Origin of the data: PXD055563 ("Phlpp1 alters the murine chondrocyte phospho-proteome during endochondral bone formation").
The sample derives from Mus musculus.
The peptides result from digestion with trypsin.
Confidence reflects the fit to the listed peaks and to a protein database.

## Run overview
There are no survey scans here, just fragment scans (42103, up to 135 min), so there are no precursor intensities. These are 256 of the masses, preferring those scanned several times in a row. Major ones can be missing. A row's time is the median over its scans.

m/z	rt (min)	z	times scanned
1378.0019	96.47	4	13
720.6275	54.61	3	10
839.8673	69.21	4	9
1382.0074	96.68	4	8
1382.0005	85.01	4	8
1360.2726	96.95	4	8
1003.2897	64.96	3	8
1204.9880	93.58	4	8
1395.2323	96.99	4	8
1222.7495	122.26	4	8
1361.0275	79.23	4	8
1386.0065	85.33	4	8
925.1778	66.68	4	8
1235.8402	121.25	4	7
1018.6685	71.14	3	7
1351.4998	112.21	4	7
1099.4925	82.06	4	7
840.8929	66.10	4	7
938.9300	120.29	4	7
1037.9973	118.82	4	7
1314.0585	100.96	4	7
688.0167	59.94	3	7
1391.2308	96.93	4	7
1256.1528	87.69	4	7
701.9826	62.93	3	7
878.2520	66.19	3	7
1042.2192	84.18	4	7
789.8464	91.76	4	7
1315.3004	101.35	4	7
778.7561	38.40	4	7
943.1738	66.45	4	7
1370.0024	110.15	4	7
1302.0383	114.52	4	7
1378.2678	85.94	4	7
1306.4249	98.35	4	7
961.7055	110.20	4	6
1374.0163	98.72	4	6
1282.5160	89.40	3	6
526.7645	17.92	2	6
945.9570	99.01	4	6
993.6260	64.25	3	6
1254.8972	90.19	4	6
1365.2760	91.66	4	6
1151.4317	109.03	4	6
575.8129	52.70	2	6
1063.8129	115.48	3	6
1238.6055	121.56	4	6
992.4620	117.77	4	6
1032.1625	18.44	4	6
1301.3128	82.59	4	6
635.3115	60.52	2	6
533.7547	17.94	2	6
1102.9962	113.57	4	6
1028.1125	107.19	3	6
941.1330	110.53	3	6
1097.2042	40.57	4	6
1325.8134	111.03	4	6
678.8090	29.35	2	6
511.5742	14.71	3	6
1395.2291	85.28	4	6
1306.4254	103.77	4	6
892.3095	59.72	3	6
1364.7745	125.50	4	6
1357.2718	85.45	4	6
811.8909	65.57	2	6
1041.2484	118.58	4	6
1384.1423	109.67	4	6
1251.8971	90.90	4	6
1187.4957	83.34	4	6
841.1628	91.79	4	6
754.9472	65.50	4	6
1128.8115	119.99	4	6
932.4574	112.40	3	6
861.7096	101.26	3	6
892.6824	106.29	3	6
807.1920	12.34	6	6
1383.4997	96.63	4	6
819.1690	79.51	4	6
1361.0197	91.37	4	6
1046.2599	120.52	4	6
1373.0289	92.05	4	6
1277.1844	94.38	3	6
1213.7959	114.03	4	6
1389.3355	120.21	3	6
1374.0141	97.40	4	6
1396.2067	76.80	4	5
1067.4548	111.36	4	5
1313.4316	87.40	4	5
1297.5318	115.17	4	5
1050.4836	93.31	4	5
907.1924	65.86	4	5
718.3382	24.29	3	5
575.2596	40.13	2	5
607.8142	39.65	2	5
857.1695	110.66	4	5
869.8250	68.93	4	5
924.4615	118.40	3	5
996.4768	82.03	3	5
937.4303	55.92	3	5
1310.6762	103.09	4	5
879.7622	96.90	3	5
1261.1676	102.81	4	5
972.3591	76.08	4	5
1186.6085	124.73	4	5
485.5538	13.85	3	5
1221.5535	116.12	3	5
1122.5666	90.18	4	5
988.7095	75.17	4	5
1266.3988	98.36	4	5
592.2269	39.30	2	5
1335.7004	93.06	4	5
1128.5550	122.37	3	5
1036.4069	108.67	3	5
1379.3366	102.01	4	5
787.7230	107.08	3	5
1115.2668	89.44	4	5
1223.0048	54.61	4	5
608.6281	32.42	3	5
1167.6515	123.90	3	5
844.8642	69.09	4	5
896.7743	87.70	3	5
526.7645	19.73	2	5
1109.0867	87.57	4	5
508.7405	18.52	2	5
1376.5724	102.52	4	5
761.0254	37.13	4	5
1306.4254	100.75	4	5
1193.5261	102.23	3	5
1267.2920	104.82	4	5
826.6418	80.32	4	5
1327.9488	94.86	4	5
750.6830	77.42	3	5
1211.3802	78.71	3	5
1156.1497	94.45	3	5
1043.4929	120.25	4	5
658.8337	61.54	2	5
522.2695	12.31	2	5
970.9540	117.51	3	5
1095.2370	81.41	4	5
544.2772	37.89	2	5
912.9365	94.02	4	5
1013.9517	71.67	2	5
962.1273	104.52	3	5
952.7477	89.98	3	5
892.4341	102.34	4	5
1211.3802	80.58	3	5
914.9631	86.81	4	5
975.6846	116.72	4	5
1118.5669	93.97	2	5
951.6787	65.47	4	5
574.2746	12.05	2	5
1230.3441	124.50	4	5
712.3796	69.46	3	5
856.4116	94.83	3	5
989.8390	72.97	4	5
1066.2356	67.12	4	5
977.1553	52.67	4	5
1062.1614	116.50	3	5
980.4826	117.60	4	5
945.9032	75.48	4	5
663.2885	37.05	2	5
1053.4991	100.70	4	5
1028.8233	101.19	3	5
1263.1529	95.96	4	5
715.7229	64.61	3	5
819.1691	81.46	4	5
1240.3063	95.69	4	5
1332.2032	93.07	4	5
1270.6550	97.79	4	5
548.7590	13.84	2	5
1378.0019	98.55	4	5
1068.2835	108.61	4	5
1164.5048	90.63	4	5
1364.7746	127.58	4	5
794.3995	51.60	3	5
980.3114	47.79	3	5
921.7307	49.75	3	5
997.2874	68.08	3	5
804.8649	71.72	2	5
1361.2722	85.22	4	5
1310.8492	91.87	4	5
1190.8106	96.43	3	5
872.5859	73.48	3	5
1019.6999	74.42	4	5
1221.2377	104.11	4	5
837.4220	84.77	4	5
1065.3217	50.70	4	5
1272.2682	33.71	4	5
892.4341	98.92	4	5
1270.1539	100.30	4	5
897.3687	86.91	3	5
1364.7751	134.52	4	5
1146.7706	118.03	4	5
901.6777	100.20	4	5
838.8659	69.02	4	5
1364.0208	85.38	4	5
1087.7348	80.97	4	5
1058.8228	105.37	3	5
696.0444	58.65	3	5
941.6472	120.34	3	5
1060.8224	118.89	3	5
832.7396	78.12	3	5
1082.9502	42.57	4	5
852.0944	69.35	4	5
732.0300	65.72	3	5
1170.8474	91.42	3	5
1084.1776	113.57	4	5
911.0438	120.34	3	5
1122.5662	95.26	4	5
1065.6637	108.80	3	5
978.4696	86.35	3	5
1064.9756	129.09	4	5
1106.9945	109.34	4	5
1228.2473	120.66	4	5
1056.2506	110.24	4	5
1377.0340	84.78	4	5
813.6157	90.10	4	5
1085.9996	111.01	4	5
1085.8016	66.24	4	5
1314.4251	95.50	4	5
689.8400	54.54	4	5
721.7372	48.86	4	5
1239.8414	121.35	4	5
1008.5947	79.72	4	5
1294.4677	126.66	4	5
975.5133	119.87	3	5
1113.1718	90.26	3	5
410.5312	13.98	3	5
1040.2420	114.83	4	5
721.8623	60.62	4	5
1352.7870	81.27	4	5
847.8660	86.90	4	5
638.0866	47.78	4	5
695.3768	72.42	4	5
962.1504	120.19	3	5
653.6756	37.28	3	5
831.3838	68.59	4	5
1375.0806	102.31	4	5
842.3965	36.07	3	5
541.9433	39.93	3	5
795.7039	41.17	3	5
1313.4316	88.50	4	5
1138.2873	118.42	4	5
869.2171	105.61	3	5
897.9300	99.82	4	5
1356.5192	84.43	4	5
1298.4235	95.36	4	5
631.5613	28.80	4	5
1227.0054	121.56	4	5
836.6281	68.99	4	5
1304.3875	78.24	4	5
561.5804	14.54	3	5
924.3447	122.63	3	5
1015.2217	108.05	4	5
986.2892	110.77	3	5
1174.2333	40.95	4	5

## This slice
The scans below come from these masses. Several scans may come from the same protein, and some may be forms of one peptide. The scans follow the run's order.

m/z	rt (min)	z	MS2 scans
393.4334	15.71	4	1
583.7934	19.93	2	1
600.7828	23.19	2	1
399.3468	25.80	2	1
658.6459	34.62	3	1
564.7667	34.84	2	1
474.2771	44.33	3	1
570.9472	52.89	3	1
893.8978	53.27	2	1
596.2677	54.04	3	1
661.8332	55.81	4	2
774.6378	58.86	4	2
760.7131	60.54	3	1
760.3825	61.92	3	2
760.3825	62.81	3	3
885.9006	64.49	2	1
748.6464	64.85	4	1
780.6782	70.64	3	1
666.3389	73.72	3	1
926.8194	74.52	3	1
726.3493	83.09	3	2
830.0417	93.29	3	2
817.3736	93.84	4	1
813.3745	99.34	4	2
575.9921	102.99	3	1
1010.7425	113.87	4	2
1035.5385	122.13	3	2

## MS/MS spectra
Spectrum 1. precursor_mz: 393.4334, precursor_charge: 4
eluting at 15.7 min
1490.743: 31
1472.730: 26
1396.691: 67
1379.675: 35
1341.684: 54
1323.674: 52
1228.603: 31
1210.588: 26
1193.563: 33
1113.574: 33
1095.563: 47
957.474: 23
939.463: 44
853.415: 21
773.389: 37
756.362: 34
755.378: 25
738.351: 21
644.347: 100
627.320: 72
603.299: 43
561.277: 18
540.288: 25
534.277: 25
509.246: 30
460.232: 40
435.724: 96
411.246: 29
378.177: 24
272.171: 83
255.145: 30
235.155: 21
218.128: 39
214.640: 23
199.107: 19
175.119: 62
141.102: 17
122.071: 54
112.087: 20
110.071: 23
Fragment ions: [(175.119, "y1 +R"), (272.171, "y2 +P"), (644.347, "y5 +RSE"), (939.463, "y8 +SAH"), (255.145, "y2-NH3"), (627.320, "y5-NH3"), (110.071, "imm. H"), (112.087, "imm. R-NH3")]
Possible identities:
1. (+304.21)-C(+57.02)S(+79.97)SAHRSEPR (confidence 65%)
2. (+304.21)-C(+57.02)SS(+79.97)AHRSEPR (confidence 25%)
The fragments leave the site open.

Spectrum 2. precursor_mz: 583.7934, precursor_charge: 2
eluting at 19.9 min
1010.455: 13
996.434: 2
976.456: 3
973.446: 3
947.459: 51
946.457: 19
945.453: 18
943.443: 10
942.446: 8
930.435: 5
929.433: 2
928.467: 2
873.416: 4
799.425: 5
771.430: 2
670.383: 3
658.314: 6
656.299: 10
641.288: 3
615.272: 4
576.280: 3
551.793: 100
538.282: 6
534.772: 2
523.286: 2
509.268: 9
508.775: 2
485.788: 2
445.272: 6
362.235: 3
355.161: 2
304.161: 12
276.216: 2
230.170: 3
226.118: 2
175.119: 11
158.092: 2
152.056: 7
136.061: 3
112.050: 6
Fragment ions: [(175.119, "y1 +R"), (304.161, "y2 +E"), (658.314, "y5 +PQE"), (362.235, "b1 +(+304.21)-G"), (509.268, "b2 +M(+15.99)"), (158.092, "y1-NH3"), (641.288, "y5-NH3"), (445.272, "b2-CH4SO"), (670.383, "b4-CH4SO"), (799.425, "b5-CH4SO"), (928.467, "b6-CH4SO"), (551.793, "prec-CH4SO 2+")]
Possible identities:
1. (+304.21)-GM(+15.99)PQEER (confidence 90%)

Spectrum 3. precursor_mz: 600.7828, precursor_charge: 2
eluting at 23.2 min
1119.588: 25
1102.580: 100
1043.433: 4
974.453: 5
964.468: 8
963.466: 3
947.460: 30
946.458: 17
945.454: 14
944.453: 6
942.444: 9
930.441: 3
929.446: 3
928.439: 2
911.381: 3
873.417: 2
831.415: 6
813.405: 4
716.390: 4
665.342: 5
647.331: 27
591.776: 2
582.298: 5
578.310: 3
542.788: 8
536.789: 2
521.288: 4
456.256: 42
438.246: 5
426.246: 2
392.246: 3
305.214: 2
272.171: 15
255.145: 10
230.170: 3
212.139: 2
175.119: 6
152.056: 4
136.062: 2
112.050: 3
Fragment ions: [(175.119, "y1 +R"), (272.171, "y2 +P"), (456.256, "y4 +PS"), (392.246, "b1 +(+304.21)-S"), (521.288, "b2 +E"), (578.310, "b3 +G"), (255.145, "y2-NH3"), (438.246, "y4-H2O"), (582.298, "y6-H3PO4"), (647.331, "b4-H3PO4"), (831.415, "b6-H3PO4"), (911.381, "b6-H2O"), (591.776, "prec-H2O 2+"), (305.214, "cleaved tag")]
Possible identities:
1. (+304.21)-SEGS(+79.97)PSPR (confidence 60%)
2. (+304.21)-SEGSPS(+79.97)PR (confidence 40%)
The fragments leave the site open.

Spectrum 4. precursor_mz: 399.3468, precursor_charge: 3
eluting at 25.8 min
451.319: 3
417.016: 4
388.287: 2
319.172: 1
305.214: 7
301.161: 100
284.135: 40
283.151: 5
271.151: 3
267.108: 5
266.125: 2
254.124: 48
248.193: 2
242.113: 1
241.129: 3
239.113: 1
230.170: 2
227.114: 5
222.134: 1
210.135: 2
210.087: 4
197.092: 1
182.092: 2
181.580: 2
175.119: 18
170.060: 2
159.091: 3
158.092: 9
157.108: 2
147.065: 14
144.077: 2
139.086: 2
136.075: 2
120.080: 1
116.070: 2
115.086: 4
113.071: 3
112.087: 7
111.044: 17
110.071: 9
Fragment ions: no assignments
Possible identities: no peptide assigned

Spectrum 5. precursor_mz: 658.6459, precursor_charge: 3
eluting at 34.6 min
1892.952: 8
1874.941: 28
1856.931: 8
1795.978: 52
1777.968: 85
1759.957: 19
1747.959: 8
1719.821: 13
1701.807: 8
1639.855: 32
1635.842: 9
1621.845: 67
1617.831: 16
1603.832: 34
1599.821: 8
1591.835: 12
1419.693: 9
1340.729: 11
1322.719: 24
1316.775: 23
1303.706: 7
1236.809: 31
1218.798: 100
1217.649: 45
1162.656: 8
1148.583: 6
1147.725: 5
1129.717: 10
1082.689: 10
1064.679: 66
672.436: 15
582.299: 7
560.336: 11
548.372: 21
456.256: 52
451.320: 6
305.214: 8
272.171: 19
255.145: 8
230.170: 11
Fragment ions: [(272.171, "y2 +PR"), (456.256, "y4 +PS"), (255.145, "y2-NH3"), (582.299, "y6-H3PO4"), (1148.583, "b5-NH3"), (1701.807, "b11-H3PO4"), (305.214, "cleaved tag")]
Possible identities:
1. (+304.21)-S(+79.97)SSK(+304.21)SEGS(+79.97)PSPR (confidence 30%)
2. (+304.21)-SS(+79.97)SK(+304.21)SEGS(+79.97)PSPR (confidence 25%)
3. (+304.21)-SSSK(+304.21)S(+79.97)EGS(+79.97)PSPR (confidence 15%)
4. (+304.21)-SSS(+79.97)K(+304.21)SEGS(+79.97)PSPR (confidence 15%)
The fragments leave the site open.

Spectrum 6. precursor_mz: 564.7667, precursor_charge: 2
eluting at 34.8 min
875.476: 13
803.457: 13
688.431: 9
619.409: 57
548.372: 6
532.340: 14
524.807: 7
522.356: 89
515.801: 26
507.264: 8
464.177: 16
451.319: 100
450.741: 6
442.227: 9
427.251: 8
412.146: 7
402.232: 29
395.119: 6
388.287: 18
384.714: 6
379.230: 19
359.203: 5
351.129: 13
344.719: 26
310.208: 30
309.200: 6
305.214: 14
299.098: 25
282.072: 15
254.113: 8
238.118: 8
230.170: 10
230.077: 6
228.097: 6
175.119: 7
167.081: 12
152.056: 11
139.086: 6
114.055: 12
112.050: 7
Fragment ions: [(451.319, "y1 +K(+304.21)"), (522.356, "y2 +A"), (619.409, "y3 +P"), (114.055, "b1 +(+42.01)-A"), (228.097, "b2 +N"), (688.431, "y4-H3PO4"), (344.719, "y4-H3PO4 2+"), (803.457, "y5-H3PO4"), (402.232, "y5-H3PO4 2+"), (412.146, "b4-H3PO4"), (230.077, "int. ND"), (305.214, "cleaved tag")]
Possible identities:
1. (+42.01)-ANDS(+79.97)PAK(+304.21) (confidence 95%)

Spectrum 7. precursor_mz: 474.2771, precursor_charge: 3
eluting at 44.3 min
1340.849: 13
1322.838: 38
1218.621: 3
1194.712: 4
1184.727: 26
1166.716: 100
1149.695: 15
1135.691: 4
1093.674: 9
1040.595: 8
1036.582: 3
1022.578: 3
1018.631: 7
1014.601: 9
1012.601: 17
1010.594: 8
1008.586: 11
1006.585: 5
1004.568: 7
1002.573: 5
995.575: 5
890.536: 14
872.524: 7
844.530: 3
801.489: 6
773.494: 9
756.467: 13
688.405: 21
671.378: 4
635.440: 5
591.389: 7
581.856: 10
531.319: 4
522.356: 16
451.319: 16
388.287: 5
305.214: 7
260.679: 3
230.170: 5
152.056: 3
Fragment ions: [(451.319, "y1 +K(+304.21)"), (522.356, "y2 +A"), (635.440, "y3 +L"), (531.319, "b2-NH3"), (688.405, "b4-H3PO4"), (801.489, "b5-H3PO4"), (872.524, "b6-H3PO4"), (591.389, "a3"), (305.214, "cleaved tag")]
Possible identities:
1. (+304.21)-RSAS(+79.97)LAK(+304.21) (confidence 90%)
2. (+304.21)-RS(+79.97)ASLAK(+304.21) (confidence 10%)
The fragments leave the site open.

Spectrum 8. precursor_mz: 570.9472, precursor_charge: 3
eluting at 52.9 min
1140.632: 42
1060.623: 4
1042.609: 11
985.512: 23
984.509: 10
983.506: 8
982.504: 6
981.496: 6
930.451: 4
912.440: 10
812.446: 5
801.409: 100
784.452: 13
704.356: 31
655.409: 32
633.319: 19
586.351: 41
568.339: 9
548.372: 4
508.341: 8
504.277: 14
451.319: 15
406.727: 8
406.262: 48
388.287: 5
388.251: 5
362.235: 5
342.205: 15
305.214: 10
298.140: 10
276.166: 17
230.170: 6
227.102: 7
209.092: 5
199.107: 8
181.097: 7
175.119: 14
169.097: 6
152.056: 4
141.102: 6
Fragment ions: [(175.119, "y1 +R"), (276.166, "y2 +T"), (504.277, "y4 +VE"), (633.319, "y5 +E"), (704.356, "y6 +A"), (801.409, "y7 +P"), (930.451, "y8 +E"), (406.262, "b1 +(+304.21)-T"), (912.440, "y8-H2O"), (586.351, "b3-H3PO4"), (812.446, "b5-H3PO4"), (141.102, "int. PA-CO"), (169.097, "int. PA"), (199.107, "int. PE-CO"), (209.092, "int. PE-H2O"), (227.102, "int. PE"), (298.140, "int. EPA"), (305.214, "cleaved tag")]
Possible identities:
1. (+304.21)-TPT(+79.97)PEPAEVETR (confidence 98%)

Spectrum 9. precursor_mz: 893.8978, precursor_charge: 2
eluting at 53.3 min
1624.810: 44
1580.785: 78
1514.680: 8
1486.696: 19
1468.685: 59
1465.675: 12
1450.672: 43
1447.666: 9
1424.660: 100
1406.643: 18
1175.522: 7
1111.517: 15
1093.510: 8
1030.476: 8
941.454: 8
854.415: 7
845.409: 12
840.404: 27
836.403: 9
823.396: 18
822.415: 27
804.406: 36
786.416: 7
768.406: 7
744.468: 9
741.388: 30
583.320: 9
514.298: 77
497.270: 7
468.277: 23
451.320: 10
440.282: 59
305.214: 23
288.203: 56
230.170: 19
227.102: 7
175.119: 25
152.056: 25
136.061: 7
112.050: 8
Fragment ions: [(175.119, "y1 +R"), (288.203, "y2 +L"), (514.298, "y4 +PE"), (468.277, "b1 +(+304.21)-Y"), (497.270, "y4-NH3"), (583.320, "y5-H3PO4"), (840.404, "b5-CH4SO"), (941.454, "b6-CH4SO"), (1175.522, "b8-H3PO4"), (1514.680, "b11-H3PO4"), (440.282, "a1"), (305.214, "cleaved tag")]
Possible identities:
1. (+304.21)-YM(+15.99)SSDTTS(+79.97)PELR (confidence 60%)
2. (+304.21)-YM(+15.99)S(+79.97)SDTTSPELR (confidence 10%)
3. (+304.21)-YM(+15.99)SS(+79.97)DTTSPELR (confidence 10%)
4. (+304.21)-YM(+15.99)SSDT(+79.97)TSPELR (confidence 5%)
The fragments leave the site open.

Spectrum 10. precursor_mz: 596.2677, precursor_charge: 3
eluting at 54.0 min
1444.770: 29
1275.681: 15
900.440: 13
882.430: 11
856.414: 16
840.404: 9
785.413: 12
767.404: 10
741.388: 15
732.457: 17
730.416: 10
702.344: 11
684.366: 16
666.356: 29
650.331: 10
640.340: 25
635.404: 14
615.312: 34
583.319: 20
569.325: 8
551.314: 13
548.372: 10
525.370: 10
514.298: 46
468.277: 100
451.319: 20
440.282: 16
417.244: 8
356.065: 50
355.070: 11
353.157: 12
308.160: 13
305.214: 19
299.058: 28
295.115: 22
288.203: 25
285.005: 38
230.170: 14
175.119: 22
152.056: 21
Fragment ions: [(175.119, "y1 +R"), (288.203, "y2 +L"), (417.244, "y3 +E"), (514.298, "y4 +P"), (468.277, "b1 +(+304.21)-Y"), (615.312, "b2 +M(+15.99)"), (702.344, "b3 +S"), (583.319, "y5-H3PO4"), (684.366, "y6-H3PO4"), (785.413, "y7-H3PO4"), (900.440, "y8-H3PO4"), (551.314, "b2-CH4SO"), (840.404, "b5-CH4SO"), (440.282, "a1"), (305.214, "cleaved tag")]
Possible identities:
1. (+304.21)-YM(+15.99)SSDTTS(+79.97)PELR (confidence 98%)

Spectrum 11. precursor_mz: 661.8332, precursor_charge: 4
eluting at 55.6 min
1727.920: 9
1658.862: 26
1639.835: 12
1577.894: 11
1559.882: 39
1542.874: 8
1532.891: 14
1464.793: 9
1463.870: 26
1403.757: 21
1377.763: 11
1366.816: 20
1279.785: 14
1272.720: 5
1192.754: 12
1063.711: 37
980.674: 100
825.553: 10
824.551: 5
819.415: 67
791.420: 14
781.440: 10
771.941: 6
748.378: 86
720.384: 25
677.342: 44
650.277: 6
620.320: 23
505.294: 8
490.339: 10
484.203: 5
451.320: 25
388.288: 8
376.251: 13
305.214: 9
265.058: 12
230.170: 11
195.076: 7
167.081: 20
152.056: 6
Fragment ions: [(451.320, "y1 +K(+304.21)"), (980.674, "y3 +PK(+304.21)"), (1377.763, "y6 +SET(+79.97)"), (1464.793, "y7 +S"), (376.251, "b1 +(+304.21)-A"), (505.294, "b2 +E"), (620.320, "b3 +D"), (677.342, "b4 +G"), (748.378, "b5 +A"), (819.415, "b6 +A"), (1063.711, "y4-H3PO4"), (1192.754, "y5-H3PO4"), (1272.720, "y5-H2O"), (1279.785, "y6-H3PO4"), (1366.816, "y7-H3PO4"), (1463.870, "y8-H3PO4"), (1727.920, "y10-H3PO4"), (720.384, "a5"), (791.420, "a6"), (265.058, "int. PS(+79.97)"), (305.214, "cleaved tag")]
Possible identities:
1. (+304.21)-AEDGAAPS(+79.97)PSSET(+79.97)PK(+304.21)K(+304.21) (confidence 90%)
2. (+304.21)-AEDGAAPS(+79.97)PSS(+79.97)ETPK(+304.21)K(+304.21) (confidence 5%)
The fragments leave the site open.

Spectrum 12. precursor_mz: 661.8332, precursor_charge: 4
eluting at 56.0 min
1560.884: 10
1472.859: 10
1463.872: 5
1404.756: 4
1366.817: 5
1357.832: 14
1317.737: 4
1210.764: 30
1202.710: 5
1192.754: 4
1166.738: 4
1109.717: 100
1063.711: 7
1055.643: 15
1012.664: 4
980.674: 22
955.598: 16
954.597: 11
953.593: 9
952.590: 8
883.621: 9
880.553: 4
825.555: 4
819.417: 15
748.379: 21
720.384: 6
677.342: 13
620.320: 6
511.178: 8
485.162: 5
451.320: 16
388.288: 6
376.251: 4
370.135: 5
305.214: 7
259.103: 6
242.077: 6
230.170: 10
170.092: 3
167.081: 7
Same precursor as scan 11 and at about the same time. The peaks in common include scan 11's b1, b3, b4, b5, b6, y1 and y3.
Fragment ions: [(451.320, "y1 +K(+304.21)"), (883.621, "y2 +K(+304.21)"), (980.674, "y3 +P"), (376.251, "b1 +(+304.21)-A"), (620.320, "b3 +ED"), (677.342, "b4 +G"), (748.379, "b5 +A"), (819.417, "b6 +A"), (1063.711, "y4-H3PO4"), (1192.754, "y5-H3PO4"), (1366.817, "y7-H3PO4"), (1463.872, "y8-H3PO4"), (720.384, "a5"), (305.214, "cleaved tag")]
Possible identities:
1. (+304.21)-AEDGAAPS(+79.97)PSSET(+79.97)PK(+304.21)K(+304.21) (confidence 65%)
2. (+304.21)-AEDGAAPS(+79.97)PSS(+79.97)ETPK(+304.21)K(+304.21) (confidence 20%)
3. (+304.21)-AEDGAAPS(+79.97)PS(+79.97)SETPK(+304.21)K(+304.21) (confidence 10%)
The fragments leave the site open.

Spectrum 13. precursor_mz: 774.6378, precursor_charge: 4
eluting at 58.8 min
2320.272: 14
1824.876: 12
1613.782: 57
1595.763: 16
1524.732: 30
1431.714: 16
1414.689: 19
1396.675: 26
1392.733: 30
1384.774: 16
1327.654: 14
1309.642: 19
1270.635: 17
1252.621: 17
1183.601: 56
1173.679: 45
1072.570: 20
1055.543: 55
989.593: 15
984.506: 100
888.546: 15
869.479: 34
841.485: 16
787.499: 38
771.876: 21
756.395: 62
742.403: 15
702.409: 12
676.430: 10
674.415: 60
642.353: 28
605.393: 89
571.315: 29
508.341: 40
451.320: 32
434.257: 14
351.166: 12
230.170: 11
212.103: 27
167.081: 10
Fragment ions: [(451.320, "y1 +K(+304.21)"), (508.341, "y2 +G"), (605.393, "y3 +P"), (434.257, "b1 +(+304.21)-E"), (571.315, "b2 +H"), (642.353, "b3 +A"), (756.395, "b4 +N"), (869.479, "b5 +I"), (984.506, "b6 +D"), (1055.543, "b7 +A"), (1183.601, "b8 +Q"), (1270.635, "b9 +S"), (1327.654, "b10 +G"), (1414.689, "b11 +S"), (771.876, "b12 2+ +Q"), (1613.782, "b13 +A"), (1824.876, "b15 +PN"), (674.415, "y4-H3PO4"), (787.499, "y5-H3PO4"), (888.546, "y6-H3PO4"), (989.593, "y7-H3PO4"), (1173.679, "y9-H3PO4"), (1384.774, "y11-H3PO4"), (1252.621, "b9-H2O"), (1309.642, "b10-H2O"), (1396.675, "b11-H2O"), (1524.732, "b12-H2O"), (1595.763, "b13-H2O"), (841.485, "a5"), (212.103, "int. PN")]
Possible identities:
1. (+304.21)-EHANIDAQSGSQAPNPSTTIS(+79.97)PGK(+304.21) (confidence 99%)

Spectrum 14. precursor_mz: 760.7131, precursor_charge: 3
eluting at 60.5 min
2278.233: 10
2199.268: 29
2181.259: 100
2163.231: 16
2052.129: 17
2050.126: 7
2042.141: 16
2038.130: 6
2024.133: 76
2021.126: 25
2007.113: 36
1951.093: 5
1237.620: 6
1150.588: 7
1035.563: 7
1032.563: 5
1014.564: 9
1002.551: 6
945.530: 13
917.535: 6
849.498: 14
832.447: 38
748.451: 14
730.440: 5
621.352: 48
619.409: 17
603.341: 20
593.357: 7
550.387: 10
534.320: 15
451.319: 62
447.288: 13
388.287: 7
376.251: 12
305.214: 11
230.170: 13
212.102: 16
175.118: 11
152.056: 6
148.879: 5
Fragment ions: [(451.319, "y1 +K(+304.21)"), (550.387, "y2 +V"), (376.251, "b1 +(+304.21)-A"), (447.288, "b2 +A"), (534.320, "b3 +S"), (621.352, "b4 +S"), (832.447, "b6 +PN"), (945.530, "b7 +L"), (1032.563, "b8 +S"), (619.409, "y3-H3PO4"), (748.451, "y4-H3PO4"), (849.498, "y5-H3PO4"), (1035.563, "y7-H3PO4"), (1150.588, "y8-H3PO4"), (1237.620, "y9-H3PO4"), (603.341, "b4-H2O"), (593.357, "a4"), (917.535, "a7"), (212.102, "int. PN"), (305.214, "cleaved tag")]
Possible identities:
1. (+304.21)-AASSPNLSN(+0.98)GETES(+79.97)VK(+304.21) (confidence 90%)

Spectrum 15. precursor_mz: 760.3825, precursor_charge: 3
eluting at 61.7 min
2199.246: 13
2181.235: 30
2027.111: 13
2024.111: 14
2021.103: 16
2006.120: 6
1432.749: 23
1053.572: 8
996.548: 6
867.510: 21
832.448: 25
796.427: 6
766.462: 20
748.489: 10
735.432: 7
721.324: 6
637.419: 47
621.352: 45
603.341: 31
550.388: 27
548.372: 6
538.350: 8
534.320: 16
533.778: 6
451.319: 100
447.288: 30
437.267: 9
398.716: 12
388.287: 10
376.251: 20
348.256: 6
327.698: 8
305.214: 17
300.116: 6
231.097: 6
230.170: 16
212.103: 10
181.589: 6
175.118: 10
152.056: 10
Against scan 14, the neutral mass is about 0.99 Da lighter. Shared peaks include that scan's b1, b2, b3, b4, b6, y1 and y2.
Fragment ions: [(451.319, "y1 +K(+304.21)"), (550.388, "y2 +V"), (637.419, "y3 +S"), (766.462, "y4 +E"), (867.510, "y5 +T"), (996.548, "y6 +E"), (1053.572, "y7 +G"), (376.251, "b1 +(+304.21)-A"), (447.288, "b2 +A"), (534.320, "b3 +S"), (621.352, "b4 +S"), (832.448, "b6 +PN"), (603.341, "b4-H2O"), (348.256, "a1"), (212.103, "int. PN"), (231.097, "int. ET"), (305.214, "cleaved tag")]
Possible identities:
1. (+304.21)-AASSPNLS(+79.97)NGETESVK(+304.21) (confidence 99%)

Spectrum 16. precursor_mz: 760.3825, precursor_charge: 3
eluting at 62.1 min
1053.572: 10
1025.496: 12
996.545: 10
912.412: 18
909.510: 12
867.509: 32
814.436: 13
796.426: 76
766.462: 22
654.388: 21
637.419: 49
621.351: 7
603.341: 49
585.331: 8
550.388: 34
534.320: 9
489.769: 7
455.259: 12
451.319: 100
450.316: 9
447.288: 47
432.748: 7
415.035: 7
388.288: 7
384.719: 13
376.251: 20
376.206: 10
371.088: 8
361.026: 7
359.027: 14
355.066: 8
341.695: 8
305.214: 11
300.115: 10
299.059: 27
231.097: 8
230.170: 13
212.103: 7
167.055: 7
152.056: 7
The same precursor as scan 15 and at about the same time. A modification may sit on another residue here, which would move the fragments between the two sites. The peaks in common include scan 15's b3, y1, y2, y3, y4, y5, y6 and y7.
Fragment ions: [(451.319, "y1 +K(+304.21)"), (550.388, "y2 +V"), (637.419, "y3 +S"), (766.462, "y4 +E"), (867.509, "y5 +T"), (996.545, "y6 +E"), (1053.572, "y7 +G"), (376.251, "b1 +(+304.21)-A"), (447.288, "b2 +A"), (534.320, "b3 +S"), (912.412, "b6 +S(+79.97)PN"), (1025.496, "b7 +L"), (489.769, "y6-H2O 2+"), (603.341, "b4-H3PO4"), (814.436, "b6-H3PO4"), (212.103, "int. PN"), (231.097, "int. ET"), (305.214, "cleaved tag")]
Possible identities:
1. (+304.21)-AASS(+79.97)PNLSNGETESVK(+304.21) (confidence 99%)

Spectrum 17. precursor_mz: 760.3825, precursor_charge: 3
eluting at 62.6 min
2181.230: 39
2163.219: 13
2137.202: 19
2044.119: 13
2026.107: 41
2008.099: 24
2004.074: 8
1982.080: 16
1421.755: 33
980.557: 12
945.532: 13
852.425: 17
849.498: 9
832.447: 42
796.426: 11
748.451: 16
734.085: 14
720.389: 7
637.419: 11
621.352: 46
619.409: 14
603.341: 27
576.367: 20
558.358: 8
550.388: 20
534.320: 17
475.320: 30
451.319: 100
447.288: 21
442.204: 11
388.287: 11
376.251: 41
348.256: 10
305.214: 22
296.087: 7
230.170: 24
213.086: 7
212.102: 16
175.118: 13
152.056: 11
Fragment ions: [(451.319, "y1 +K(+304.21)"), (550.388, "y2 +V"), (376.251, "b1 +(+304.21)-A"), (447.288, "b2 +A"), (534.320, "b3 +S"), (621.352, "b4 +S"), (832.447, "b6 +PN"), (945.532, "b7 +L"), (619.409, "y3-H3PO4"), (748.451, "y4-H3PO4"), (849.498, "y5-H3PO4"), (603.341, "b4-H2O"), (348.256, "a1"), (212.102, "int. PN"), (305.214, "cleaved tag")]
Possible identities:
1. (+304.21)-AASSPNLSNGETES(+79.97)VK(+304.21) (confidence 45%)
2. (+304.21)-AASSPNLSNGET(+79.97)ESVK(+304.21) (confidence 40%)
3. (+304.21)-AASSPNLS(+79.97)NGETESVK(+304.21) (confidence 10%)
The fragments leave the site open.

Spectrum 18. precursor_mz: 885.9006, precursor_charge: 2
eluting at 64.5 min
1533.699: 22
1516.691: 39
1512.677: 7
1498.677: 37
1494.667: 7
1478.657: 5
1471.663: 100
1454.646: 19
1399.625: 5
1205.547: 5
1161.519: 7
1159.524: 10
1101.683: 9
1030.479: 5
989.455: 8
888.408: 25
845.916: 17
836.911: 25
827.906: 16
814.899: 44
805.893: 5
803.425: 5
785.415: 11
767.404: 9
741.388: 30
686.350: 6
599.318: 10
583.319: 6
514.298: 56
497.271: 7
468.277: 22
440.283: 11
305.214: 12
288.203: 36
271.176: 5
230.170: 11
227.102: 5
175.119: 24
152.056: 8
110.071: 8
Compared with scan 10, the neutral mass is about 15.99 Da lighter. Shared peaks include that scan's b1, y1, y2 and y4. Moved by the same mass: scan 10's b2 to 599.318, b3 to 686.350.
Fragment ions: [(175.119, "y1 +R"), (288.203, "y2 +L"), (514.298, "y4 +PE"), (468.277, "b1 +(+304.21)-Y"), (599.318, "b2 +M"), (686.350, "b3 +S"), (888.408, "b5 +SD"), (989.455, "b6 +T"), (271.176, "y2-NH3"), (497.271, "y4-NH3"), (583.319, "y5-H3PO4"), (785.415, "y7-H3PO4"), (1205.547, "y11-H3PO4"), (1159.524, "b8-H3PO4"), (440.283, "a1"), (836.911, "prec-H3PO4 2+"), (227.102, "int. PE"), (305.214, "cleaved tag")]
Possible identities:
1. (+304.21)-YMSSDTTS(+79.97)PELR (confidence 98%)

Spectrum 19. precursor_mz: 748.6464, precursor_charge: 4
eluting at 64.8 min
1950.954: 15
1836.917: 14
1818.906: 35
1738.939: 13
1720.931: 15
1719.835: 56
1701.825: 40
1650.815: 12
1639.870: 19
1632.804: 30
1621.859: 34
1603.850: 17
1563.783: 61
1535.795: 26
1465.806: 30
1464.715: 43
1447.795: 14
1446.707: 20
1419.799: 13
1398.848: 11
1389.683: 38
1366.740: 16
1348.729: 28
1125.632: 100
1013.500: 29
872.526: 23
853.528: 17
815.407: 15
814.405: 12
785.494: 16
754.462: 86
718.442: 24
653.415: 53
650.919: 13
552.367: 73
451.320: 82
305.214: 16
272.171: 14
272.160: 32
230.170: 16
Fragment ions: [(451.320, "y1 +K(+304.21)"), (552.367, "y2 +T"), (653.415, "y3 +T"), (754.462, "y4 +T"), (853.528, "y5 +V"), (785.494, "b5"), (872.526, "b6 +S"), (1464.715, "b12"), (1563.783, "b13 +V"), (1650.815, "b14 +S"), (1836.917, "b16 +SV"), (1950.954, "b17 +N"), (1125.632, "b9-H3PO4"), (1389.683, "b11-H2O"), (1366.740, "b12-H3PO4"), (1446.707, "b12-H2O"), (1465.806, "b13-H3PO4"), (1632.804, "b14-H2O"), (1639.870, "b15-H3PO4"), (1719.835, "b15-H2O"), (1738.939, "b16-H3PO4"), (1818.906, "b16-H2O"), (1535.795, "a13"), (305.214, "cleaved tag")]
Possible identities:
1. (+304.21)-GRAPVSPSS(+79.97)PSGVSSVNTSVTTTK(+304.21) (confidence 70%)
2. (+304.21)-GRAPVSPS(+79.97)SPSGVSSVNTSVTTTK(+304.21) (confidence 20%)
The fragments leave the site open.

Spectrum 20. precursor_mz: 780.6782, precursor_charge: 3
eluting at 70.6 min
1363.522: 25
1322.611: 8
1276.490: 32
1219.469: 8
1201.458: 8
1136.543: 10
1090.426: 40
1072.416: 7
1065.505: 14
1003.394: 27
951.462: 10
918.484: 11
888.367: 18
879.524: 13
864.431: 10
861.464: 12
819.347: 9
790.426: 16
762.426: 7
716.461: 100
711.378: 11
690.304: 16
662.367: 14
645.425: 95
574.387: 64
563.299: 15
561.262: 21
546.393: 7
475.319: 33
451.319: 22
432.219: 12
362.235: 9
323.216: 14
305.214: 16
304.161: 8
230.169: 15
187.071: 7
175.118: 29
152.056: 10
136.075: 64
Fragment ions: [(175.118, "y1 +R"), (304.161, "y2 +E"), (432.219, "y3 +Q"), (561.262, "y4 +E"), (690.304, "y5 +E"), (819.347, "y6 +E"), (362.235, "b1 +(+304.21)-G"), (475.319, "b2 +L"), (574.387, "b3 +V"), (645.425, "b4 +A"), (716.461, "b5 +A"), (879.524, "b6 +Y"), (888.367, "y7-H3PO4"), (1003.394, "y8-H3PO4"), (1090.426, "y9-H3PO4"), (1219.469, "y10-H3PO4"), (1276.490, "y11-H3PO4"), (1363.522, "y12-H3PO4"), (546.393, "a3"), (187.071, "int. GE"), (136.075, "imm. Y"), (305.214, "cleaved tag")]
Possible identities:
1. (+304.21)-GLVAAYSGESDS(+79.97)EEEQER (confidence 99%)

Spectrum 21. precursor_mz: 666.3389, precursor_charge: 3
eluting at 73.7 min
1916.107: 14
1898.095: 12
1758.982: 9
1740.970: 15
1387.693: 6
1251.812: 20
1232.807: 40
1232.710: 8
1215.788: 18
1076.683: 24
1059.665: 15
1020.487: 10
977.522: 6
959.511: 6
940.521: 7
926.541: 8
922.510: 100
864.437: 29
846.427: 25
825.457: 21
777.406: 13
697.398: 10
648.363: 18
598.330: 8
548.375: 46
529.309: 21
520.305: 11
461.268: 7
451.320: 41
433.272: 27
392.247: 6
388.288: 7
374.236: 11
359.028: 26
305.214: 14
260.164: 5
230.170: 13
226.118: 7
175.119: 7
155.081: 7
Fragment ions: [(175.119, "y1 +R"), (529.309, "y5"), (1020.487, "y10"), (433.272, "b1 +(+304.21)-Q"), (520.305, "b2 +S"), (648.363, "b3 +Q"), (777.406, "b4 +E"), (864.437, "b5 +S"), (977.522, "b6 +L"), (598.330, "y6-H3PO4"), (697.398, "y7-H3PO4"), (825.457, "y9-H3PO4"), (922.510, "y10-H3PO4"), (846.427, "b5-H2O"), (959.511, "b6-H2O"), (155.081, "int. PG"), (226.118, "int. PGA"), (305.214, "cleaved tag")]
Possible identities:
1. (+304.21)-QSQESLPGAVS(+79.97)PLSGR (confidence 99%)

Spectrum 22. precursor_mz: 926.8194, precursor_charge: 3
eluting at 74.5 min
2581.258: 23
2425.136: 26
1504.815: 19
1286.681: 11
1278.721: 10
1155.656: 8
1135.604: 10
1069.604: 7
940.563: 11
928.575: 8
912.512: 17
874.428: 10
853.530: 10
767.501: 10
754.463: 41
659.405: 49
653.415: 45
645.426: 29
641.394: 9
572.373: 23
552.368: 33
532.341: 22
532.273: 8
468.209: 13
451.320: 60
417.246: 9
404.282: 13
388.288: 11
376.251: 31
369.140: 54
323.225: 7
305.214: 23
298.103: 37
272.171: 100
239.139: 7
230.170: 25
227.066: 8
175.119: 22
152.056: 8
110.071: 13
Fragment ions: [(451.320, "y1 +K(+304.21)"), (552.368, "y2 +T"), (653.415, "y3 +T"), (754.463, "y4 +T"), (853.530, "y5 +V"), (940.563, "y6 +S"), (1155.656, "y8 +NT"), (376.251, "b1 +(+304.21)-A"), (572.373, "b3 +PV"), (659.405, "b4 +S"), (641.394, "b4-H2O"), (912.512, "b7-H3PO4"), (305.214, "cleaved tag")]
Possible identities:
1. (+304.21)-APVSPSS(+79.97)PSGVSSVNTSVTTTK(+304.21) (confidence 65%)
2. (+304.21)-APVSPS(+79.97)SPSGVSSVNTSVTTTK(+304.21) (confidence 25%)
The fragments leave the site open.

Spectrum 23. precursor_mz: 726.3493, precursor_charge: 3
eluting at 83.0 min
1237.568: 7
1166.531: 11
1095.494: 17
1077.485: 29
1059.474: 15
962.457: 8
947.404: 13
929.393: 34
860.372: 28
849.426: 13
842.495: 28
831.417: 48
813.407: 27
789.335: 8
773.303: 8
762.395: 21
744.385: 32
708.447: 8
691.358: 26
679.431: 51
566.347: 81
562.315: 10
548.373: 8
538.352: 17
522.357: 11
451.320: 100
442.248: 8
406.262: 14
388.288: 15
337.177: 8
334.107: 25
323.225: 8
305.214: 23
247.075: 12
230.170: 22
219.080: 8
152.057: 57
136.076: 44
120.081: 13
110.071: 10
Fragment ions: [(451.320, "y1 +K(+304.21)"), (566.347, "y2 +D"), (679.431, "y3 +L"), (842.495, "y4 +Y"), (406.262, "b1 +(+304.21)-T"), (789.335, "b4 +S(+79.97)SE"), (860.372, "b5 +A"), (947.404, "b6 +S"), (562.315, "b3-H3PO4"), (691.358, "b4-H3PO4"), (762.395, "b5-H3PO4"), (849.426, "b6-H3PO4"), (929.393, "b6-H2O"), (1095.494, "b8-H3PO4"), (1166.531, "b9-H3PO4"), (1237.568, "b10-H3PO4"), (219.080, "int. SM"), (247.075, "int. MD"), (334.107, "int. SMD"), (136.076, "imm. Y"), (305.214, "cleaved tag")]
Possible identities:
1. (+304.21)-TS(+79.97)SEASMDAAYLDK(+304.21) (confidence 50%)
2. (+304.21)-TSS(+79.97)EASMDAAYLDK(+304.21) (confidence 45%)
The fragments leave the site open.

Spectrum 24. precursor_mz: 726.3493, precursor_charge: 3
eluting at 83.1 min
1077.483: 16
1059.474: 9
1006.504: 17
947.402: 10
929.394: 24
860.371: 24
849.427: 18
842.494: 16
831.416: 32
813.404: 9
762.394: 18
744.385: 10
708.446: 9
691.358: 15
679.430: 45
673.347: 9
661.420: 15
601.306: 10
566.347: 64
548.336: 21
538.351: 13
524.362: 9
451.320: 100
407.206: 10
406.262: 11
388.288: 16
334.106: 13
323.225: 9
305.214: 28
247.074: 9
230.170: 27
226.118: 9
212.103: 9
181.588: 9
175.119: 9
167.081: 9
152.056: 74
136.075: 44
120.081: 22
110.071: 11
Fragment ions: [(451.320, "y1 +K(+304.21)"), (566.347, "y2 +D"), (679.430, "y3 +L"), (842.494, "y4 +Y"), (406.262, "b1 +(+304.21)-T"), (860.371, "b5"), (947.402, "b6 +S"), (548.336, "y2-H2O"), (661.420, "y3-H2O"), (691.358, "b4-H3PO4"), (762.394, "b5-H3PO4"), (849.427, "b6-H3PO4"), (929.394, "b6-H2O"), (247.074, "int. MD"), (334.106, "int. SMD"), (136.075, "imm. Y"), (305.214, "cleaved tag")]
Possible identities:
1. (+304.21)-TSS(+79.97)EASMDAAYLDK(+304.21) (confidence 55%)
2. (+304.21)-TS(+79.97)SEASMDAAYLDK(+304.21) (confidence 45%)
The fragments leave the site open.

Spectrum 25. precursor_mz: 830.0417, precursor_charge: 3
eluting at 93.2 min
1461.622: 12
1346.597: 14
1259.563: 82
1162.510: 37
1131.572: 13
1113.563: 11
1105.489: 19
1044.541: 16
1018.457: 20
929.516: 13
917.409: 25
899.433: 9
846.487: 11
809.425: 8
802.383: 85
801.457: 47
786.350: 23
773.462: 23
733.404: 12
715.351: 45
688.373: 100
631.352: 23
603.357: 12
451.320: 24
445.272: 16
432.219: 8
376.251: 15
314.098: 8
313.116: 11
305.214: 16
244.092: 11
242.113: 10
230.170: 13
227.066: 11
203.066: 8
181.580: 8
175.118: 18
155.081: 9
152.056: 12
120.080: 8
Fragment ions: [(175.118, "y1 +R"), (432.219, "y3 +QE"), (715.351, "y5 +PW"), (802.383, "y6 +S"), (917.409, "y7 +D"), (1018.457, "y8 +T"), (1105.489, "y9 +S"), (1162.510, "y10 +G"), (1259.563, "y11 +P"), (1346.597, "y12 +S"), (1461.622, "y13 +D"), (376.251, "b1 +(+304.21)-A"), (786.350, "b4 +S(+79.97)WG"), (899.433, "b5 +L"), (445.272, "b2-H3PO4"), (631.352, "b3-H3PO4"), (688.373, "b4-H3PO4"), (801.457, "b5-H3PO4"), (929.516, "b6-H3PO4"), (1044.541, "b7-H3PO4"), (1131.572, "b8-H3PO4"), (155.081, "int. PG"), (203.066, "int. DS"), (242.113, "int. SPG"), (244.092, "int. QD"), (305.214, "cleaved tag")]
Possible identities:
1. (+304.21)-AS(+79.97)WGLQDSPGSTDSPWQER (confidence 99%)

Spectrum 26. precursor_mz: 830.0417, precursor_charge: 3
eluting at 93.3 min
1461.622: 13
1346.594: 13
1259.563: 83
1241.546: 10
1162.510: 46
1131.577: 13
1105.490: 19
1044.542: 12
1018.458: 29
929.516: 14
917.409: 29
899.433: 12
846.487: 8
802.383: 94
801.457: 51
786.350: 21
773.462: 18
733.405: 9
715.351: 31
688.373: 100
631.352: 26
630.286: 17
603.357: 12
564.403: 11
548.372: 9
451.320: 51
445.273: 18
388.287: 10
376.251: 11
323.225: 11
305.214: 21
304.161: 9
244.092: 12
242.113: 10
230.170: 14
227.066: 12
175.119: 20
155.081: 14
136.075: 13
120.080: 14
The same precursor as scan 25 and at about the same time. Shared peaks include scan 25's y6, y7, y8, y9, y10, y11, y12 and y13.
Fragment ions: [(175.119, "y1 +R"), (304.161, "y2 +E"), (715.351, "y5 +PWQ"), (802.383, "y6 +S"), (917.409, "y7 +D"), (1018.458, "y8 +T"), (1105.490, "y9 +S"), (1162.510, "y10 +G"), (1259.563, "y11 +P"), (630.286, "y11 2+"), (1346.594, "y12 +S"), (1461.622, "y13 +D"), (376.251, "b1 +(+304.21)-A"), (786.350, "b4 +S(+79.97)WG"), (899.433, "b5 +L"), (1241.546, "y11-H2O"), (445.273, "b2-H3PO4"), (631.352, "b3-H3PO4"), (688.373, "b4-H3PO4"), (801.457, "b5-H3PO4"), (929.516, "b6-H3PO4"), (1044.542, "b7-H3PO4"), (1131.577, "b8-H3PO4"), (155.081, "int. PG"), (242.113, "int. SPG"), (244.092, "int. QD"), (305.214, "cleaved tag")]
Possible identities:
1. (+304.21)-AS(+79.97)WGLQDSPGSTDSPWQER (confidence 99%)

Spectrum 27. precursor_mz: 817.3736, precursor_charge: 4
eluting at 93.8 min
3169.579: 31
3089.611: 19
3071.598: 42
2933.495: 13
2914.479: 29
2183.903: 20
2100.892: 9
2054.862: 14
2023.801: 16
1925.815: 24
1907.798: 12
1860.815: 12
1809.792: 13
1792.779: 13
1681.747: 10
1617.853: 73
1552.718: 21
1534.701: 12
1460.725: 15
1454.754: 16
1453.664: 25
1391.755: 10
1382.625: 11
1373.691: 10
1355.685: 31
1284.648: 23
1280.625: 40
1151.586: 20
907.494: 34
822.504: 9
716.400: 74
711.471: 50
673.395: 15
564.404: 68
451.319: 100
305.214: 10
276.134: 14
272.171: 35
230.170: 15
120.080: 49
Fragment ions: [(451.319, "y1 +K(+304.21)"), (564.404, "y2 +I"), (711.471, "y3 +F"), (673.395, "b3 +(+304.21)-RPD"), (907.494, "b5 +YA"), (1151.586, "b7 +PM(+15.99)"), (1280.625, "b8 +E"), (822.504, "y4-NH3"), (1809.792, "b13-H3PO4"), (120.080, "imm. F"), (305.214, "cleaved tag")]
Possible identities:
1. (+304.21)-RPDYAPM(+15.99)ESS(+79.97)DEEDEEFQFIK(+304.21) (confidence 60%)
2. (+304.21)-RPDYAPM(+15.99)ES(+79.97)SDEEDEEFQFIK(+304.21) (confidence 30%)
The fragments leave the site open.

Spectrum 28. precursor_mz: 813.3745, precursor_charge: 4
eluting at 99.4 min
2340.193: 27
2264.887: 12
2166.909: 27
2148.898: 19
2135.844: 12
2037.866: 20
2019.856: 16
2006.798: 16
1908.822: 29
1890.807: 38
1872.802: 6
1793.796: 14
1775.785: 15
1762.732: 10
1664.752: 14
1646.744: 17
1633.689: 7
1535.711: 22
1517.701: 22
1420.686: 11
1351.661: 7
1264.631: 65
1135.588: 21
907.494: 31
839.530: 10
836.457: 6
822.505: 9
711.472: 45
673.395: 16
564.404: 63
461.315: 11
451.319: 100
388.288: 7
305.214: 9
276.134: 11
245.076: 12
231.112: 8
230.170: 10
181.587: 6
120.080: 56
Fragment ions: [(451.319, "y1 +K(+304.21)"), (564.404, "y2 +I"), (711.472, "y3 +F"), (839.530, "y4 +Q"), (461.315, "b1 +(+304.21)-R"), (673.395, "b3 +PD"), (836.457, "b4 +Y"), (907.494, "b5 +A"), (1135.588, "b7 +PM"), (1264.631, "b8 +E"), (1351.661, "b9 +S"), (1633.689, "b11 +S(+79.97)D"), (1762.732, "b12 +E"), (2006.798, "b14 +ED"), (2135.844, "b15 +E"), (2264.887, "b16 +E"), (822.505, "y4-NH3"), (1420.686, "b10-H3PO4"), (1535.711, "b11-H3PO4"), (1664.752, "b12-H3PO4"), (1793.796, "b13-H3PO4"), (1908.822, "b14-H3PO4"), (2037.866, "b15-H3PO4"), (2166.909, "b16-H3PO4"), (245.076, "int. DE"), (276.134, "int. FQ"), (120.080, "imm. F"), (305.214, "cleaved tag")]
Possible identities:
1. (+304.21)-RPDYAPMESS(+79.97)DEEDEEFQFIK(+304.21) (confidence 90%)
2. (+304.21)-RPDYAPMES(+79.97)SDEEDEEFQFIK(+304.21) (confidence 5%)
The fragments leave the site open.

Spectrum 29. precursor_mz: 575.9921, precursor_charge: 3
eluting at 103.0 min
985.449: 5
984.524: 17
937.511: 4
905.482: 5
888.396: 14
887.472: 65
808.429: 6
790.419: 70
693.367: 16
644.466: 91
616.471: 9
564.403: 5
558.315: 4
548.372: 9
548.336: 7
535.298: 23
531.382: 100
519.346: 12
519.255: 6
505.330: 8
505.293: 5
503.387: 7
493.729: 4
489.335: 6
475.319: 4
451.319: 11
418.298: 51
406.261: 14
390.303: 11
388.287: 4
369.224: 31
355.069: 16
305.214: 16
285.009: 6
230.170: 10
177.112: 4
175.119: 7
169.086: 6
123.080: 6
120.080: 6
Fragment ions: [(175.119, "y1 +R"), (369.224, "y3 +PP"), (888.396, "y8"), (985.449, "y9 +P"), (418.298, "b1 +(+304.21)-L"), (531.382, "b2 +L"), (644.466, "b3 +L"), (535.298, "y5-H3PO4"), (693.367, "y7-H3PO4"), (790.419, "y8-H3PO4"), (887.472, "y9-H3PO4"), (984.524, "y10-H3PO4"), (390.303, "a1"), (503.387, "a2"), (616.471, "a3"), (305.214, "cleaved tag")]
Possible identities:
1. (+304.21)-LLLPPPSAPS(+79.97)PPR (confidence 98%)

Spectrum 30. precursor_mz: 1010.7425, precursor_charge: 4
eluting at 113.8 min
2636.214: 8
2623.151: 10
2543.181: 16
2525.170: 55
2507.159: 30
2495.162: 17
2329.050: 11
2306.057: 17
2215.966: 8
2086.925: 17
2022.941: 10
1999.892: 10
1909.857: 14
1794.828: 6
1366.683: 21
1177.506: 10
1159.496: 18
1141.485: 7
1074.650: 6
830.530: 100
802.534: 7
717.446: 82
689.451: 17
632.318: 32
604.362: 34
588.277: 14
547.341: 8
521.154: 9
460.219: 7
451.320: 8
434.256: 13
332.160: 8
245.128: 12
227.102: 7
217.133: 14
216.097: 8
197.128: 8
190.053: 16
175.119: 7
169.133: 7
Fragment ions: [(175.119, "y1 +R"), (632.318, "y5"), (2623.151, "y22"), (434.256, "b1 +(+304.21)-E"), (547.341, "b2 +L"), (604.362, "b3 +G"), (717.446, "b4 +L"), (830.530, "b5 +L"), (1074.650, "b7 +PF"), (1159.496, "y10-H3PO4"), (1999.892, "y17-H3PO4"), (2086.925, "y18-H3PO4"), (2215.966, "y19-H3PO4"), (2329.050, "y20-H3PO4"), (2525.170, "y22-H3PO4"), (689.451, "a4"), (802.534, "a5"), (169.133, "int. PV-CO"), (197.128, "int. PV"), (216.097, "int. SQ"), (217.133, "int. PF-CO"), (227.102, "int. PE"), (245.128, "int. PF"), (332.160, "int. PFS"), (460.219, "int. PFSQ"), (588.277, "int. PFSQQ")]
Possible identities:
1. (+304.21)-ELGLLPFSQQPVLESPELTERDPNC(+57.02)SS(+79.97)PVTC(+57.02)R (confidence 50%)
2. (+304.21)-ELGLLPFSQQPVLES(+79.97)PELTERDPNC(+57.02)SSPVTC(+57.02)R (confidence 20%)
3. (+304.21)-ELGLLPFSQQPVLESPELTERDPNC(+57.02)S(+79.97)SPVTC(+57.02)R (confidence 10%)
4. (+304.21)-ELGLLPFSQQPVLESPELT(+79.97)ERDPNC(+57.02)SSPVTC(+57.02)R (confidence 5%)
The fragments leave the site open.

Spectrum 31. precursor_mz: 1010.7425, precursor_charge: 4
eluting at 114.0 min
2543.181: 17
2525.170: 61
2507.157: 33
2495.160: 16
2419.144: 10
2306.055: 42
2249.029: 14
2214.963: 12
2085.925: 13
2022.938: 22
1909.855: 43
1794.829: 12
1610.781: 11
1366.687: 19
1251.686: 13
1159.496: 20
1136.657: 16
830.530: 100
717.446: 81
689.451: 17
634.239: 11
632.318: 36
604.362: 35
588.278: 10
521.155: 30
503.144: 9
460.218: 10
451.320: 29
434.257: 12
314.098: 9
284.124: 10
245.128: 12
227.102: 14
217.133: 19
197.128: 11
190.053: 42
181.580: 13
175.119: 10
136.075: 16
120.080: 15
Fragment ions: [(175.119, "y1 +R"), (632.318, "y5"), (434.257, "b1 +(+304.21)-E"), (604.362, "b3 +LG"), (717.446, "b4 +L"), (830.530, "b5 +L"), (1159.496, "y10-H3PO4"), (2525.170, "y22-H3PO4"), (689.451, "a4"), (197.128, "int. PV"), (217.133, "int. PF-CO"), (227.102, "int. PE"), (245.128, "int. PF"), (460.218, "int. PFSQ"), (588.278, "int. PFSQQ"), (120.080, "imm. F")]
Possible identities:
1. (+304.21)-ELGLLPFSQQPVLESPELTERDPNC(+57.02)SS(+79.97)PVTC(+57.02)R (confidence 70%)
2. (+304.21)-ELGLLPFSQQPVLESPELTERDPNC(+57.02)S(+79.97)SPVTC(+57.02)R (confidence 15%)
The fragments leave the site open.

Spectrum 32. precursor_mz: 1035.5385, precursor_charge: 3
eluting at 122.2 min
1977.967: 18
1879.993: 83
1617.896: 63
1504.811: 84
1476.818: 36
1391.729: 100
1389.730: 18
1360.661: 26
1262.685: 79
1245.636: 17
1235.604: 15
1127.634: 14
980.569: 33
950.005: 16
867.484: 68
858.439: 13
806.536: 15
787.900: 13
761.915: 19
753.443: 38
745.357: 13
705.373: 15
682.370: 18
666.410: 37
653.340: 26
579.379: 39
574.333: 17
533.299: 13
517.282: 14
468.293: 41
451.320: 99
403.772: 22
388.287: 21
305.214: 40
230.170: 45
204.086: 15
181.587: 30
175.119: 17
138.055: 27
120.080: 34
Fragment ions: [(451.320, "y1 +K(+304.21)"), (579.379, "y2 +Q"), (666.410, "y3 +S"), (753.443, "y4 +S"), (867.484, "y5 +N"), (980.569, "y6 +L"), (1127.634, "y7 +F"), (1389.730, "y9 +FD"), (517.282, "b3 2+ +(+304.21)-K(+304.21)S(+79.97)E"), (1245.636, "b5 +PD"), (1360.661, "b6 +D"), (745.357, "b7 2+ +E"), (858.439, "b9 2+ +LL"), (1977.967, "b11 +FD"), (806.536, "b2-H3PO4"), (403.772, "b2-H3PO4 2+"), (468.293, "b3-H3PO4 2+"), (574.333, "b5-H3PO4 2+"), (1262.685, "b6-H3PO4"), (1391.729, "b7-H3PO4"), (1504.811, "b8-H3PO4"), (1617.896, "b9-H3PO4"), (1879.993, "b11-H3PO4"), (120.080, "imm. F"), (305.214, "cleaved tag")]
Possible identities:
1. (+304.21)-K(+304.21)S(+79.97)EPDDELLFDFLNSSQK(+304.21) (confidence 99%)

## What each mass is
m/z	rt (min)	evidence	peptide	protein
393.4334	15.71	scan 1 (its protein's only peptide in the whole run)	(+304.21)-C(+57.02)S(+79.97)SAHRSEPR (site uncertain)	Trmt13 (rests on one peptide)
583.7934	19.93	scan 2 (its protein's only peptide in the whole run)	(+304.21)-GM(+15.99)PQEER	Ddx39b (rests on one peptide)
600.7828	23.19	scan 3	(+304.21)-SEGS(+79.97)PSPR (site uncertain)	Map4k4
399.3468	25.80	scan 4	unknown	-
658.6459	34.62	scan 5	(+304.21)-S(+79.97)SSK(+304.21)SEGS(+79.97)PSPR (site uncertain)	Map4k4
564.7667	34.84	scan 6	(+42.01)-ANDS(+79.97)PAK(+304.21)	Map4k4
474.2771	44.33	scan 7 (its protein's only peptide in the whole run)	(+304.21)-RSAS(+79.97)LAK(+304.21) (site uncertain)	Ssh2 (rests on one peptide)
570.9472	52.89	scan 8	(+304.21)-TPT(+79.97)PEPAEVETR	Nrbp1
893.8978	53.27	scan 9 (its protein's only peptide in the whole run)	(+304.21)-YM(+15.99)SSDTTS(+79.97)PELR (site uncertain)	Sin3a (rests on one peptide)
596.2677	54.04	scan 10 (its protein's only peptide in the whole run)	(+304.21)-YM(+15.99)SSDTTS(+79.97)PELR	Sin3a (rests on one peptide)
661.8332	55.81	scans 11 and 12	(+304.21)-AEDGAAPS(+79.97)PSSET(+79.97)PK(+304.21)K(+304.21) (site uncertain)	Marcks
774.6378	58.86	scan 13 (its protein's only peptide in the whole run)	(+304.21)-EHANIDAQSGSQAPNPSTTIS(+79.97)PGK(+304.21)	Sirt2 (rests on one peptide)
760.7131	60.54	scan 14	(+304.21)-AASSPNLSN(+0.98)GETES(+79.97)VK(+304.21)	Map4k4
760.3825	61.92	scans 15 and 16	(+304.21)-AASSPNLS(+79.97)NGETESVK(+304.21)	Map4k4
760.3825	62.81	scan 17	(+304.21)-AASSPNLSNGETES(+79.97)VK(+304.21) (site uncertain)	Map4k4
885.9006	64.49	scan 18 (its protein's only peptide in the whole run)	(+304.21)-YMSSDTTS(+79.97)PELR	Sin3a (rests on one peptide)
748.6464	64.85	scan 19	(+304.21)-GRAPVSPSS(+79.97)PSGVSSVNTSVTTTK(+304.21) (site uncertain)	Golga5
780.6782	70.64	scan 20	(+304.21)-GLVAAYSGESDS(+79.97)EEEQER	Rbm10
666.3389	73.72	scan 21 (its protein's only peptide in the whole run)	(+304.21)-QSQESLPGAVS(+79.97)PLSGR	Ankrd34a (rests on one peptide)
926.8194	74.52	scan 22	(+304.21)-APVSPSS(+79.97)PSGVSSVNTSVTTTK(+304.21) (site uncertain)	Golga5
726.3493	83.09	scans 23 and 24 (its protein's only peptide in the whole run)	(+304.21)-TSS(+79.97)EASMDAAYLDK(+304.21) (site uncertain)	Obi1 (rests on one peptide)
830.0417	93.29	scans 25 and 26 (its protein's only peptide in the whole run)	(+304.21)-AS(+79.97)WGLQDSPGSTDSPWQER	Incenp (rests on one peptide)
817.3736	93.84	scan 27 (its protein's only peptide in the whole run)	(+304.21)-RPDYAPM(+15.99)ESS(+79.97)DEEDEEFQFIK(+304.21) (site uncertain)	Mfap1a (rests on one peptide)
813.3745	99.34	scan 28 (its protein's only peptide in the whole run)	(+304.21)-RPDYAPMESS(+79.97)DEEDEEFQFIK(+304.21) (site uncertain)	Mfap1a (rests on one peptide)
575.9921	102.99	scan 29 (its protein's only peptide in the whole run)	(+304.21)-LLLPPPSAPS(+79.97)PPR	Otud1 (rests on one peptide)
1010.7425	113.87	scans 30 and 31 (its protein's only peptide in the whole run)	(+304.21)-ELGLLPFSQQPVLESPELTERDPNC(+57.02)SS(+79.97)PVTC(+57.02)R (site uncertain)	Lrig2 (rests on one peptide)
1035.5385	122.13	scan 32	(+304.21)-K(+304.21)S(+79.97)EPDDELLFDFLNSSQK(+304.21)	Golga5

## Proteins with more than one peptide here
- Scans 3, 5, 6, 14, 15, 16 and 17: 4 peptides of Mitogen-activated protein kinase kinase kinase kinase 4 (Map4k4, P97820). These scans cover residues 2-8, 699-710 and 792-807 of its 1233 residues.
- Scans 19, 22 and 32: 3 peptides of Golgin subfamily A member 5 (Golga5, Q9QYE6). These scans cover residues 115-132 and 145-168 of its 729 residues.